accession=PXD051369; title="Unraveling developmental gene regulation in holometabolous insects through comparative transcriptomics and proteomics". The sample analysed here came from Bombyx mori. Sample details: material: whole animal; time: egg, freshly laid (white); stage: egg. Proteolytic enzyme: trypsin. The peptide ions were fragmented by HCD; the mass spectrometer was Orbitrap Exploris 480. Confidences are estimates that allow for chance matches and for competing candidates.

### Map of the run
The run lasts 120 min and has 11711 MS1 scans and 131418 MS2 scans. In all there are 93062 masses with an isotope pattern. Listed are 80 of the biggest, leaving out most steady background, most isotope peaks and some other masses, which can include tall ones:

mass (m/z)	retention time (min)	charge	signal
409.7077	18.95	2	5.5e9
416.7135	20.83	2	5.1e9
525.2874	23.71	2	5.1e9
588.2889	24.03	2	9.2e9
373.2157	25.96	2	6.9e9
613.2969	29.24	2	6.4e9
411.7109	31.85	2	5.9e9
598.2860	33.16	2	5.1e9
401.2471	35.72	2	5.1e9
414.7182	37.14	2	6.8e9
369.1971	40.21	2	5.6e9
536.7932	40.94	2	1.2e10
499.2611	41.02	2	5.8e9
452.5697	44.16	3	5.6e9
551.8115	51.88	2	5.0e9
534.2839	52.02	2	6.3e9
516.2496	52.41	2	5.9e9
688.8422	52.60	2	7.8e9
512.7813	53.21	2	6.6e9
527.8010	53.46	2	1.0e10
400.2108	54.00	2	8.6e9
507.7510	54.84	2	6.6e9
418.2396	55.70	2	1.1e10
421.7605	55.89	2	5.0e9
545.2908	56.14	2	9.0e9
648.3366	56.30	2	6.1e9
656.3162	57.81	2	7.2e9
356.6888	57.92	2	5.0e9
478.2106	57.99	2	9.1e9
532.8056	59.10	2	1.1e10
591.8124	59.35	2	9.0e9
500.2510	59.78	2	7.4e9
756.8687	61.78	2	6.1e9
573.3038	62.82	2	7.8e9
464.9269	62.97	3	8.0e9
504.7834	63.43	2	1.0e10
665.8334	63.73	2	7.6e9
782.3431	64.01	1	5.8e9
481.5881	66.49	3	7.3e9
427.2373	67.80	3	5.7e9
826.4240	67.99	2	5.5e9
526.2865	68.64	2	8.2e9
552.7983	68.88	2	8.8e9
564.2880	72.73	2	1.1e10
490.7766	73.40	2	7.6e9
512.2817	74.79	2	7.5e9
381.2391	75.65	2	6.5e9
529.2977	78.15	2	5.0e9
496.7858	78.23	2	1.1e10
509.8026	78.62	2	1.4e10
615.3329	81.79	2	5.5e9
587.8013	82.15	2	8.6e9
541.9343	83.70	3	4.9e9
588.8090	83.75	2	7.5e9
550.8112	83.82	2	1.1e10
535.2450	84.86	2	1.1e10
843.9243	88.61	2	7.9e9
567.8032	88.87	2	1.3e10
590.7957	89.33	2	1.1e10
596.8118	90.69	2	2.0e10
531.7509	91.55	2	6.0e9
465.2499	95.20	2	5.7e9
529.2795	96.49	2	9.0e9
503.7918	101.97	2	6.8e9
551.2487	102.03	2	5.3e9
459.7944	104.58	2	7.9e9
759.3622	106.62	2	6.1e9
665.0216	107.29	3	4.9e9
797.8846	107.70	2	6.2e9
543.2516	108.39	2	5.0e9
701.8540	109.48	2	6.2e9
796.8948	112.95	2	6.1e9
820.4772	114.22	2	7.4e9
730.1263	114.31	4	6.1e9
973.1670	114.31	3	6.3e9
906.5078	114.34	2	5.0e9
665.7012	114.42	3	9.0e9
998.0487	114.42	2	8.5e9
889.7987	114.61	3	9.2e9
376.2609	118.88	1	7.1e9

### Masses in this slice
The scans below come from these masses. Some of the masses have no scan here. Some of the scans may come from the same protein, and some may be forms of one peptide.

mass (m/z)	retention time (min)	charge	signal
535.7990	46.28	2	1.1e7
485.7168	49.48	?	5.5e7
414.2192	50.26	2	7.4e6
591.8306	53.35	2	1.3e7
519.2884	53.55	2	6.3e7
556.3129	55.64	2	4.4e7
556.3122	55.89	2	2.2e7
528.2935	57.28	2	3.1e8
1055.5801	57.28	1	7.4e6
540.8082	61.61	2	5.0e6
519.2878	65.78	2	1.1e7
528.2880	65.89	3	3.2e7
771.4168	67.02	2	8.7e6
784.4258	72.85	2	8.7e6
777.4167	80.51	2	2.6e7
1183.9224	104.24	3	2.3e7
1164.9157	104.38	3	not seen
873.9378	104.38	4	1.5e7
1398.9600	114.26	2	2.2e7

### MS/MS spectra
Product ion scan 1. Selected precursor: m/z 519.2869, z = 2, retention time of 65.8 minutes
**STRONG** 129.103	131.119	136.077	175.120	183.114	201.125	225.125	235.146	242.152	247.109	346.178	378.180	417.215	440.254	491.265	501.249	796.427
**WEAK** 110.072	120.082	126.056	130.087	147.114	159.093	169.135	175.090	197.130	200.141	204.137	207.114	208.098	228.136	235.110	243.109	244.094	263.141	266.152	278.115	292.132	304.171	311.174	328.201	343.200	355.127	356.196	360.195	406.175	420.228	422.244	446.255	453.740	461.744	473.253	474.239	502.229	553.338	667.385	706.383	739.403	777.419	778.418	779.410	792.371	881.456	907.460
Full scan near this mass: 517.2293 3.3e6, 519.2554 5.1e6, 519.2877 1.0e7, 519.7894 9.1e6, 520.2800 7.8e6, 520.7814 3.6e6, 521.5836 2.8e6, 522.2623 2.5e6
Fragment assignments: y1 +K (147.114) | y3 +N(-nh3)V (343.200) | y4 +P (440.254) | y5 +L (553.338) | y6 +N (667.385) | y7 +E (796.427) | b2 +LQ (242.152) | y1-18 (129.103) | y1-17 (130.087) | y4-18 (422.244) | y7-18 (778.418) | y8-17 (907.460) | y8-18^2 (453.740) | b2-17 (225.125)
Possible identities:
1. LQENLPN(-nh3)VK	leaning

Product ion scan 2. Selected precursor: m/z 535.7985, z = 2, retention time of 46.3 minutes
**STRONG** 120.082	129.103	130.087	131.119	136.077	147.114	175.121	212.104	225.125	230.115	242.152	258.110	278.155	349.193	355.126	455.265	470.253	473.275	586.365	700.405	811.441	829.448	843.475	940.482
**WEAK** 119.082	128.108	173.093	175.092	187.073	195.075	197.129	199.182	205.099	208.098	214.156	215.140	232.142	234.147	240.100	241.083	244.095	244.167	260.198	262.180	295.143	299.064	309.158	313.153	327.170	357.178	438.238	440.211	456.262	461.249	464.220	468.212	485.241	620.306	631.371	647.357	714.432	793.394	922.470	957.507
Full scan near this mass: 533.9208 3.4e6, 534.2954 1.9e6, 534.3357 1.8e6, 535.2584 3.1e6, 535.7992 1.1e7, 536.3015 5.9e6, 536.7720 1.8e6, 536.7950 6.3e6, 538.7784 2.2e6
Fragment assignments: y1 +K (147.114) | y4 +P(ox)NV (473.275) | y5 +L (586.365) | y6 +N (700.405) | y7 +E (829.448) | y8 +Q (957.507) | b2 +LQ (242.152) | b4 +EN (485.241) | y1-18 (129.103) | y1-17 (130.087) | y4-18 (455.265) | y7-18 (811.441) | y8-17 (940.482) | y8-18^2 (470.253) | b2-17 (225.125) | b4-17 (468.212) | a2 (214.156) | internal P(ox)NV (327.170) | internal ENL (357.178)
Possible identities:
1. LQENLP(ox)NVK	tentative

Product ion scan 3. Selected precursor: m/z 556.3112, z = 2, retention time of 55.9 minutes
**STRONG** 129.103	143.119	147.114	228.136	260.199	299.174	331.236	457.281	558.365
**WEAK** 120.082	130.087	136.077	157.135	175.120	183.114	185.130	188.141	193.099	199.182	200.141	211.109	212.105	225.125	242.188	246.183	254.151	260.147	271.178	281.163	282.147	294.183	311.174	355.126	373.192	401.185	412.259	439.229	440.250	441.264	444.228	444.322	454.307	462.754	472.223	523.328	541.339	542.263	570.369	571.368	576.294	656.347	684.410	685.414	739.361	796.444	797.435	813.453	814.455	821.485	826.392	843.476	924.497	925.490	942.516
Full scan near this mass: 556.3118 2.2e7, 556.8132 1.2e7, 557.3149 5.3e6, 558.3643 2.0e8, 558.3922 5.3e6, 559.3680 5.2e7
Fragment assignments: y1 +K (147.114) | y2 +V (246.183) | y4 +PN (457.281) | y5 +L (570.369) | y6 +N (684.410) | y7 +E (813.453) | b2 +(cam)-LQ (299.174) | b4 +EN (542.263) | y1-18 (129.103) | y1-17 (130.087) | y4-17 (440.250) | b2-18 (281.163) | b2-17 (282.147) | a1 (143.119) | a2 (271.178) | internal PNV (311.174)
Possible identities:
1. (cam)-LQENLPNVK	leaning

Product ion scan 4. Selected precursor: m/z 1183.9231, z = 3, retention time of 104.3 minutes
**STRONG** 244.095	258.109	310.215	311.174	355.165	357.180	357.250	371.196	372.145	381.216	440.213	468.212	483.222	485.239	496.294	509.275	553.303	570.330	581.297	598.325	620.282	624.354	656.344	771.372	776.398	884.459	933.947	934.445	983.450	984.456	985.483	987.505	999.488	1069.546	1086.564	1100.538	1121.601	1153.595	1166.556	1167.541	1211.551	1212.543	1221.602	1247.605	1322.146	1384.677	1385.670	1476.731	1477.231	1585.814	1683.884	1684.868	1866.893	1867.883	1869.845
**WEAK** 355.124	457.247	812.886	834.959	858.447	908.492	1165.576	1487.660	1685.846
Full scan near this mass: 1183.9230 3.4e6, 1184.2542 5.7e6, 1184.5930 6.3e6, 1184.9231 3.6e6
Fragment assignments: y3 +FSK (381.216) | y4 +Q (509.275) | y5 +F (656.344) | y6 +D (771.372) | y7 +L (884.459) | y8 +D (999.488) | y9 +T (1100.538) | y10 +F (1247.605) | y11 +H (1384.677) | y15 (1866.893) | y15^2 (933.947) | y24^2 (1476.731) | b3 +LQE (371.196) | b4 +N (485.239) | b5 +L (598.325) | b8 +PNV (908.492) | b14 (1683.884) | b4-17 (468.212) | b5-17 (581.297) | a4 (457.247) | a5 (570.330) | internal PNV (311.174) | internal PEQ (355.165) | internal ENL (357.180) | internal PEQQ (483.222) | internal PNVK(cam) (496.294) | internal PEQQH (620.282) | internal PNVK(cam)Q (624.354) | y15^2+i (934.445) | y11+i (1385.670) | y24^2+i (1477.231) | y15+i (1867.883)
Possible identities:
1. LQENLPNVK(cam)QSFEVPEQQHFTDLDFQFSK	leaning

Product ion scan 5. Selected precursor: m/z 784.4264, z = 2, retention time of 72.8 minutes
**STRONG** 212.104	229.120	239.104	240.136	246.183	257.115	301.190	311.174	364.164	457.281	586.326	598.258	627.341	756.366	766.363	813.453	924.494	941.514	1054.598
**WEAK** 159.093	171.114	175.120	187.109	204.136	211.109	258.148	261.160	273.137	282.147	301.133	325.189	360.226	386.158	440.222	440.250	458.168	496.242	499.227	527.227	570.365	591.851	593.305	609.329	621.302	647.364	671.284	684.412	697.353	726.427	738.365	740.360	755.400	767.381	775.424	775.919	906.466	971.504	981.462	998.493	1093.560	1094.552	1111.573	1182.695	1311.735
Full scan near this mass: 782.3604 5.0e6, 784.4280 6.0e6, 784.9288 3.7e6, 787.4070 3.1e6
Fragment assignments: y2 +VK (246.183) | y3 +N (360.226) | y4 +P (457.281) | y5 +L (570.365) | y6 +N (684.412) | y7 +E (813.453) | y8 +Q (941.514) | y9 +L (1054.598) | y10 +K (1182.695) | y10^2 (591.851) | y11 +E (1311.735) | b2 +(ac)-DV (257.115) | b3 +E (386.158) | b5 +KL (627.341) | b6 +Q (755.400) | b8 +EN (998.493) | b9 +L (1111.573) | y4-17 (440.250) | y8-17 (924.494) | y11-18^2 (647.364) | b2-18 (239.104) | b4-18 (496.242) | b5-18 (609.329) | b8-17 (981.462) | b9-18 (1093.560) | b9-17 (1094.552) | a2 (229.120) | precursor-18^2 (775.424) | precursor-17^2 (775.919) | internal PN (212.104) | internal EK-18 (240.136) | internal EK (258.148) | internal PNV (311.174) | internal NLP (325.189)
Possible identities:
1. (ac)-DVEKLQENLPNVK	leaning

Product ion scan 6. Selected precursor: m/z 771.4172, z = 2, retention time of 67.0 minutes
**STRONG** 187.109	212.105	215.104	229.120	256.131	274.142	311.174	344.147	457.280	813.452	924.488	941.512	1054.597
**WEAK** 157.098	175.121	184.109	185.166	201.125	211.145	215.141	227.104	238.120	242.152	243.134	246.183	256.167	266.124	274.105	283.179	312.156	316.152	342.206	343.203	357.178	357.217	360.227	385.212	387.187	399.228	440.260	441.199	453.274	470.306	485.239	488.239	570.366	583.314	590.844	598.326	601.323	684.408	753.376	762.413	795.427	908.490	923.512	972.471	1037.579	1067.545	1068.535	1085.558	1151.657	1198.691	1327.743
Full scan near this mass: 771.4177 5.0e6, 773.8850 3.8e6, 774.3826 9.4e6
Fragment assignments: -
Possible identities: not identified

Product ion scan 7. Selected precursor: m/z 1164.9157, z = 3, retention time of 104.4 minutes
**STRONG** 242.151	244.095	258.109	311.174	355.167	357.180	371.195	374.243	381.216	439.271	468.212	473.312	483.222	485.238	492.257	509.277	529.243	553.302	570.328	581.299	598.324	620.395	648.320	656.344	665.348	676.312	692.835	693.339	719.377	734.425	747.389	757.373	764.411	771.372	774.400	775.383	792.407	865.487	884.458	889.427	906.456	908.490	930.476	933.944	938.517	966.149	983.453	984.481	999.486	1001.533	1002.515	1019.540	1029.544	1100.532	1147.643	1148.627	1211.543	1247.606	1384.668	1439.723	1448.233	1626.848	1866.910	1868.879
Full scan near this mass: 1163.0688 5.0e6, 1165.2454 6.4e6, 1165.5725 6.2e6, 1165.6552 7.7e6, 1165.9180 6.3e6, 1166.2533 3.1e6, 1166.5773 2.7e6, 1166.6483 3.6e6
Fragment assignments: y3 +FSK (381.216) | y4 +Q (509.277) | y5 +F (656.344) | y6 +D (771.372) | y7 +L (884.458) | y8 +D (999.486) | y9 +T (1100.532) | y10 +F (1247.606) | y11 +H (1384.668) | y11^2 (692.835) | y15^2 (933.944) | b2 +LQ (242.151) | b3 +E (371.195) | b4 +N (485.238) | b5 +L (598.324) | b8 +PNV (908.490) | b14 (1626.848) | b4-17 (468.212) | b5-17 (581.299) | a5 (570.328) | internal PNV (311.174) | internal PEQ (355.167) | internal ENL (357.180) | internal PNVK (439.271) | internal PEQQ (483.222)
Possible identities:
1. LQENLPNVKQSFEVPEQQHFTDLDFQFSK	confident

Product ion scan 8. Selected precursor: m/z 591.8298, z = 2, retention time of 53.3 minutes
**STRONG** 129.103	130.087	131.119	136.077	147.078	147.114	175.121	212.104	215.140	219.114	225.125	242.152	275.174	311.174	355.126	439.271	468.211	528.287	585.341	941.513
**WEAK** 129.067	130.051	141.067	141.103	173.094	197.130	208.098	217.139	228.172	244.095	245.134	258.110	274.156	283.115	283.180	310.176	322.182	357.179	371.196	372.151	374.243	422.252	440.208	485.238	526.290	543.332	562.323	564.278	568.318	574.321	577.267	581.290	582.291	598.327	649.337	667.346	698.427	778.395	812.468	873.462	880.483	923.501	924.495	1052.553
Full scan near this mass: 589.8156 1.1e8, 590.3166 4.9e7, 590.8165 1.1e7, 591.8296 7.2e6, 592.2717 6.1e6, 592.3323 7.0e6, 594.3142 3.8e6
Relative to scan 7, the neutral mass is about 2310.08 Da lighter. Recurring here: that scan's b2, b3, b4 and b5.
Fragment assignments: y1 +Q (147.078) | y2 +K (275.174) | y3 +V (374.243) | y5 +PN (585.341) | y6 +L (698.427) | y7 +N (812.468) | y8 +E (941.513) | b2 +LQ (242.152) | b3 +E (371.196) | b4 +N (485.238) | b5 +L (598.327) | y1-18 (129.067) | y1-17 (130.051) | y5-17 (568.318) | y8-18 (923.501) | y8-17 (924.495) | y9-17 (1052.553) | y9-18^2 (526.290) | b2-17 (225.125) | b4-17 (468.211) | internal PNV (311.174) | internal ENL (357.179) | internal PNVK (439.271)
Possible identities:
1. LQENLPNVKQ	confident

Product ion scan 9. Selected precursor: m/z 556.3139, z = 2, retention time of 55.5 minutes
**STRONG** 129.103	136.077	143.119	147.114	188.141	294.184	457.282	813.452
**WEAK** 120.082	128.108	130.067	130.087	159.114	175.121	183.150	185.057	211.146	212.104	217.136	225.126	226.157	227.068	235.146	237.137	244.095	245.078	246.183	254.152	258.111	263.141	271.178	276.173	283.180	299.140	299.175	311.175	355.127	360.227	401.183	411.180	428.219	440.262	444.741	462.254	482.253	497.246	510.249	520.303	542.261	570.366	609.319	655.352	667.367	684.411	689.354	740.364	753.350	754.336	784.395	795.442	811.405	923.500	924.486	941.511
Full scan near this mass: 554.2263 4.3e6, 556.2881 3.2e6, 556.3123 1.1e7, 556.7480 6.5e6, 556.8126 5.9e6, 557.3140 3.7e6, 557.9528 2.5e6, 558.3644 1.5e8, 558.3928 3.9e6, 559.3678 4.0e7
Fragment assignments: y1 +K (147.114) | y2 +V (246.183) | y3 +N (360.227) | y4 +P (457.282) | y5 +L (570.366) | y6 +N (684.411) | y7 +E (813.452) | y8 +Q (941.511) | b2 +(cam)-LQ (299.175) | b3 +E (428.219) | b4 +N (542.261) | b5 +L (655.352) | y1-18 (129.103) | y1-17 (130.087) | y7-18 (795.442) | y8-18 (923.500) | y8-17 (924.486) | y8-18^2 (462.254) | a1 (143.119) | a2 (271.178) | internal LP-28 (183.150) | internal LP (211.146) | internal PN (212.104) | internal EN (244.095) | internal QE (258.111) | internal PNV (311.175)
Possible identities:
1. (cam)-LQENLPNVK	fairly confident

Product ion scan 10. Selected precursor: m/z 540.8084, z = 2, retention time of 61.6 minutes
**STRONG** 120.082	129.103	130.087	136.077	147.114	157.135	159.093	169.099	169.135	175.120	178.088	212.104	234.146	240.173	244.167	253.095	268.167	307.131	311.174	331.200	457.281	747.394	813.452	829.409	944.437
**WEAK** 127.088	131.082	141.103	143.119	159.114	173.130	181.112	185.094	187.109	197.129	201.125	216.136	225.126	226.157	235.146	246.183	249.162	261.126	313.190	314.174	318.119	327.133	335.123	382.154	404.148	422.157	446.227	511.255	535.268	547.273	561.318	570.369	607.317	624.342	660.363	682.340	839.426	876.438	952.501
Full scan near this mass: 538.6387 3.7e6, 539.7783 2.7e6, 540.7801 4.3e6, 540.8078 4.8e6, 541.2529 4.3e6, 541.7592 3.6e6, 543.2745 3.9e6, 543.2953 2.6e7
Compared with scan 9, the neutral mass is about 31.01 Da lighter. Shared peaks include scan 9's y1, y2, y4, y5 and y7. Shifted by that mass: that scan's b2 to 268.167, b4 to 511.255, b5 to 624.342.
Fragment assignments: y1 +K (147.114) | y2 +V (246.183) | y4 +PN (457.281) | y5 +L (570.369) | y7 +EN (813.452) | b2 +(+26)-LQ (268.167) | b4 +EN (511.255) | b5 +L (624.342) | y1-18 (129.103) | y1-17 (130.087) | b5-17 (607.317) | a2 (240.173)
Possible identities:
1. (+26)-LQENLPNVK	fairly confident

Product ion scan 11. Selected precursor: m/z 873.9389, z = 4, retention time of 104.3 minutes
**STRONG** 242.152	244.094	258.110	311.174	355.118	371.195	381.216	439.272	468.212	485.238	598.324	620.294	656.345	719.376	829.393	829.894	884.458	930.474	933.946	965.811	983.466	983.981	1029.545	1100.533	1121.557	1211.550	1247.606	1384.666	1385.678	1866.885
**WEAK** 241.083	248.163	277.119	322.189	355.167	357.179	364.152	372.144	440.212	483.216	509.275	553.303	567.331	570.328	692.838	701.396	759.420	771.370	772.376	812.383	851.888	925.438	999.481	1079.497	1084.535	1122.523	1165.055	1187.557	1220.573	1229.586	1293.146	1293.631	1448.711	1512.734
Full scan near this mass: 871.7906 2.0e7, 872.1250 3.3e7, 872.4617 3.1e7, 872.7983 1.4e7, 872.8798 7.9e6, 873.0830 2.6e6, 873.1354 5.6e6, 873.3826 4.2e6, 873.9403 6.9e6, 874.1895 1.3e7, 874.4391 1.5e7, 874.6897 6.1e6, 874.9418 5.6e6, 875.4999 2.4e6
Same neutral mass as scan 7, at another charge and at about the same time. Shared peaks include that scan's y6, y7, y8, y9, y10, y11, y11^2 and y15^2.
Fragment assignments: y3 +FSK (381.216) | y4 +Q (509.275) | y5 +F (656.345) | y6 +D (771.370) | y7 +L (884.458) | y8 +D (999.481) | y9 +T (1100.533) | y10 +F (1247.606) | y11 +H (1384.666) | y11^2 (692.838) | y12 +Q (1512.734) | y15 +PEQ (1866.885) | y15^2 (933.946) | y19^2 (1165.055) | y24^3 (965.811) | y27^3 +ENL (1084.535) | b2 +LQ (242.152) | b3 +E (371.195) | b4 +N (485.238) | b5 +L (598.324) | y10-18 (1229.586) | y13-17^2 (812.383) | y15-17^2 (925.438) | y20-17^2 (1220.573) | b4-17 (468.212) | a5 (570.328) | internal EN (244.094) | internal QE (258.110) | internal FE (277.119) | internal PNV (311.174) | internal ENL (357.179) | internal SFE (364.152) | internal PNVK (439.272) | internal PNVKQ (567.331) | y6+i (772.376) | y11+i (1385.678)
Possible identities:
1. LQENLPNVKQSFEVPEQQHFTDLDFQFSK	confident

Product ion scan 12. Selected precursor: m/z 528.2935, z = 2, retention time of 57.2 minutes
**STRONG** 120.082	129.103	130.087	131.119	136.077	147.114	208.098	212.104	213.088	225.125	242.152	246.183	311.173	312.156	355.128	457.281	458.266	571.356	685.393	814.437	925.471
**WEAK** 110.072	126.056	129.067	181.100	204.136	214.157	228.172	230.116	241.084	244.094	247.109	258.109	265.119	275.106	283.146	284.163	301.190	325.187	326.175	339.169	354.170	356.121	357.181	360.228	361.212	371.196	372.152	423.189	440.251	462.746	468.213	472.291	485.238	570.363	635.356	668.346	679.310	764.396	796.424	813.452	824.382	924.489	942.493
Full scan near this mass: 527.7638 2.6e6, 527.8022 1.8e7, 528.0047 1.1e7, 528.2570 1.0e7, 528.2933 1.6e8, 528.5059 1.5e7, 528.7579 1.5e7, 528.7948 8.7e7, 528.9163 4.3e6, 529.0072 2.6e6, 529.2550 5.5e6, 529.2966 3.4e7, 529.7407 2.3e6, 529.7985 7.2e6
Against scan 8, this peptide measures about 127.07 Da lighter. Shared peaks include scan 8's b2, b3 and b4. Shifted by that mass: that scan's y5 to 458.266 (y4 here), y6 to 571.356 (y5 here), y7 to 685.393 (y6 here), y8 to 814.437 (y7 here).
Fragment assignments: y1 +K (147.114) | y2 +V (246.183) | y3 +N(deam) (361.212) | y4 +P (458.266) | y5 +L (571.356) | y6 +N (685.393) | y7 +E (814.437) | y8 +Q (942.493) | b2 +LQ (242.152) | b3 +E (371.196) | b4 +N (485.238) | y1-18 (129.103) | y1-17 (130.087) | y2-18 (228.172) | y4-18 (440.251) | y7-18 (796.424) | y8-18 (924.489) | y8-17 (925.471) | y8-18^2 (462.746) | b2-17 (225.125) | b3-17 (354.170) | b4-17 (468.213) | a2 (214.157) | internal PN(deam) (213.088) | internal QE-28 (230.116) | internal EN (244.094) | internal QE (258.109) | internal PN(deam)V (312.156) | internal NLP (325.187) | internal LPN(deam) (326.175) | internal ENL-18 (339.169) | internal ENL (357.181) | internal QEN (372.152)
Possible identities:
1. LQENLPN(deam)VK	fairly confident

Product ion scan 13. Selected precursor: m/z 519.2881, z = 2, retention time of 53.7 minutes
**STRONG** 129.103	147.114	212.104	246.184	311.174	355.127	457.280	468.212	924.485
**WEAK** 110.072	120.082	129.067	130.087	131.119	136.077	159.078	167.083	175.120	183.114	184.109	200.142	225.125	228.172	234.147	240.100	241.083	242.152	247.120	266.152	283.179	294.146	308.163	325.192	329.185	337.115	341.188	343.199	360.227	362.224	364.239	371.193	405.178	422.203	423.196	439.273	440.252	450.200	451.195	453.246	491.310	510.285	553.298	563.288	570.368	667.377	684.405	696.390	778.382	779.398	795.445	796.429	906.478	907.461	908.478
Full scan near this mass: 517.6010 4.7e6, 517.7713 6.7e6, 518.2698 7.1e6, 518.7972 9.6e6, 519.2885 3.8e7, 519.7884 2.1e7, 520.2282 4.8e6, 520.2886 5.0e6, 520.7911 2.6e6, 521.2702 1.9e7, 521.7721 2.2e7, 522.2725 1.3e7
Against scan 9, this peptide measures about 74.05 Da lighter. Recurring here: scan 9's y1, y2, y3, y4 and y5. Shifted by that mass: scan 9's b4 to 468.212.
Fragment assignments: y1 +K (147.114) | y2 +V (246.184) | y3 +N (360.227) | y4 +P (457.280) | y5 +L (570.368) | y6 +N(-nh3) (667.377) | y7 +E (796.429) | y8 +Q (924.485) | b2 +LQ (242.152) | b3 +E (371.193) | b4 +N(-nh3) (468.212) | y1-18 (129.103) | y1-17 (130.087) | y2-18 (228.172) | y4-17 (440.252) | y7-17 (779.398) | y8-18 (906.478) | y8-17 (907.461) | b2-17 (225.125) | b4-18 (450.200) | b5-18 (563.288) | a3 (343.199) | precursor-18^2 (510.285) | internal PN-28 (184.109) | internal PN (212.104) | internal N(-nh3)LP (308.163) | internal PNV (311.174) | internal LPN (325.192) | internal QEN(-nh3)-18 (337.115) | internal QEN(-nh3) (355.127) | internal N(-nh3)LPN (422.203)
Possible identities:
1. LQEN(-nh3)LPNVK	leaning

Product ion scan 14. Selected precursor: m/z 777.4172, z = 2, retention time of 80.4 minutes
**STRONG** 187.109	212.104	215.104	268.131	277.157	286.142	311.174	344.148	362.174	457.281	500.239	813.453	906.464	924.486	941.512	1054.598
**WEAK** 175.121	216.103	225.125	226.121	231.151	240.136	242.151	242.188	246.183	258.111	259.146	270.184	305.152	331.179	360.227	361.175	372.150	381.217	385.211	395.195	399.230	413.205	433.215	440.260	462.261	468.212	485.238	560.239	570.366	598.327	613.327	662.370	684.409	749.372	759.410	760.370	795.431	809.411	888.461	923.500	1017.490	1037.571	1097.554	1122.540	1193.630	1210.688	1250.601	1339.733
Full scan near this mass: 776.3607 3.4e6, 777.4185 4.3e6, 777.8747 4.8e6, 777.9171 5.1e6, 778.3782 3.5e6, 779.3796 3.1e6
Relative to scan 9, this peptide measures about 442.21 Da heavier. Recurring here: that scan's y2, y3, y4, y5, y6, y7 and y8. Moved by the same mass: that scan's b5 to 1097.554 (b9 here).
Fragment assignments: y2 +VK (246.183) | y3 +N (360.227) | y4 +P (457.281) | y5 +L (570.366) | y6 +N (684.409) | y7 +E (813.453) | y8 +Q (941.512) | y9 +L (1054.598) | y10 +K(fo) (1210.688) | y11 +E (1339.733) | b2 +DV (215.104) | b3 +E (344.148) | b4 +K(fo) (500.239) | b5 +L (613.327) | b9 (1097.554) | y8-18 (923.500) | y8-17 (924.486) | y9-17 (1037.571) | a2 (187.109) | internal PN (212.104) | internal LQ (242.151) | internal K(fo)L-28 (242.188) | internal QE (258.111) | internal EK(fo)-18 (268.131) | internal K(fo)L (270.184) | internal EK(fo) (286.142) | internal PNV (311.174) | internal EK(fo)L-18 (381.217) | internal VEK(fo) (385.211) | internal EK(fo)L (399.230) | internal LQEN (485.238)
Possible identities:
1. DVEK(fo)LQENLPNVK	fairly confident

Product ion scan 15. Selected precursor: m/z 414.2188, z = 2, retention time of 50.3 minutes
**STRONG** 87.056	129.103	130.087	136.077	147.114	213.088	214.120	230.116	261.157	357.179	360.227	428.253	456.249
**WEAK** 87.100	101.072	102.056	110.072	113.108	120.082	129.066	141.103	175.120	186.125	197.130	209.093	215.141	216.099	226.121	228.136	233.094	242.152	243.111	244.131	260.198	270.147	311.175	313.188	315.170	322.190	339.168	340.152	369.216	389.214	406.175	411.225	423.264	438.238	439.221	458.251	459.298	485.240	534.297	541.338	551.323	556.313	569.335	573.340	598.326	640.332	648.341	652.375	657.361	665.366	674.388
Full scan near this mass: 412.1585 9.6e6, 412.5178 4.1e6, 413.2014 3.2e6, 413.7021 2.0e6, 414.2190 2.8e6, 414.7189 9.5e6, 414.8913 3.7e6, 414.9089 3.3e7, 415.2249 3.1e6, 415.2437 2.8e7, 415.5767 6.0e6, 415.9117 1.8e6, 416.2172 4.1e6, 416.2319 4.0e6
Fragment assignments: -
Possible identities: unknown

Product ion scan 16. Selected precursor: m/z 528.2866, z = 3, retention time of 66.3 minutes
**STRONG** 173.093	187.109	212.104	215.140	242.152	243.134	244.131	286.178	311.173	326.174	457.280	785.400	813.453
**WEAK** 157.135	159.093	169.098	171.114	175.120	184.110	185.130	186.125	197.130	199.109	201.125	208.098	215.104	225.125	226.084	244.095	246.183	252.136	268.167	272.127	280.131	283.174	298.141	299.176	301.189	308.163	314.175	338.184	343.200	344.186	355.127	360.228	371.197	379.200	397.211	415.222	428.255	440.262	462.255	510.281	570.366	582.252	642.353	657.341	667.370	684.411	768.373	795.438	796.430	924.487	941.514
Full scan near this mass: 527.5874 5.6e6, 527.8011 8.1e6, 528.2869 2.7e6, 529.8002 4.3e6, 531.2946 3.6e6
Fragment assignments: y2 +VK (246.183) | y3 +N (360.228) | y4 +P (457.280) | y5 +L (570.366) | y6 +N (684.411) | y7 +E (813.453) | y8 +Q (941.514) | b2 +DV (215.104) | b5 +EK(cam)L (642.353) | y3-17 (343.200) | y7-18 (795.438) | y7-17 (796.430) | y8-17 (924.487) | y8-18^2 (462.255) | a2 (187.109) | internal PN-28 (184.110) | internal PN (212.104) | internal EN-18 (226.084) | internal LQ (242.152) | internal EN (244.095) | internal PNV (311.173) | internal LQE (371.197) | internal EK(cam)L (428.255)
Possible identities:
1. DVEK(cam)LQENLPNVK	tentative
2. (cam)-DVEKLQENLPNVK	doubtful
3. D(cam)VEKLQENLPNVK	doubtful
Localization is not certain.

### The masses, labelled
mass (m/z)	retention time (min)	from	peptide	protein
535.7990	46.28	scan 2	LQENLP(ox)NVK (only a guess)	Egg-specific protein (Q17219), if the peptide is right
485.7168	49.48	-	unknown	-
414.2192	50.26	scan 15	unknown	-
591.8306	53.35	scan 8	LQENLPNVKQ	Egg-specific protein (Q17219)
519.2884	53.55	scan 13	LQEN(-nh3)LPNVK (uncertain)	Egg-specific protein (Q17219), if the peptide is right
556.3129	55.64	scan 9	(cam)-LQENLPNVK	Egg-specific protein (Q17219)
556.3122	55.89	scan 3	(cam)-LQENLPNVK (uncertain)	Egg-specific protein (Q17219), if the peptide is right
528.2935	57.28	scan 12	LQENLPN(deam)VK	Egg-specific protein (Q17219)
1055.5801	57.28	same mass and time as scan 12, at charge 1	LQENLPN(deam)VK	Egg-specific protein (Q17219)
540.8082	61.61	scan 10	(+26)-LQENLPNVK	Egg-specific protein (Q17219)
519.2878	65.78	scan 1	LQENLPN(-nh3)VK (uncertain)	Egg-specific protein (Q17219), if the peptide is right
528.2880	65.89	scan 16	DVEK(cam)LQENLPNVK (only a guess)	Egg-specific protein (Q17219), if the peptide is right
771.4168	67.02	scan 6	unknown	-
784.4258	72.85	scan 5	(ac)-DVEKLQENLPNVK (uncertain)	Egg-specific protein (Q17219), if the peptide is right
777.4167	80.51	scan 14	DVEK(fo)LQENLPNVK	Egg-specific protein (Q17219)
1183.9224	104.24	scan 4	LQENLPNVK(cam)QSFEVPEQQHFTDLDFQFSK (uncertain)	Egg-specific protein (Q17219), if the peptide is right
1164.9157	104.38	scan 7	LQENLPNVKQSFEVPEQQHFTDLDFQFSK	Egg-specific protein (Q17219)
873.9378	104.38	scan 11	LQENLPNVKQSFEVPEQQHFTDLDFQFSK	Egg-specific protein (Q17219)
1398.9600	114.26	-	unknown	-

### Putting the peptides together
- Scans 7, 8, 9, 10, 11, 12 and 14: 4 peptides of Egg-specific protein (693022, Q17219). These scans cover residues 509-541 of its 559 residues. Scans 1, 2, 3, 4, 5, 13 and 16 may belong here too.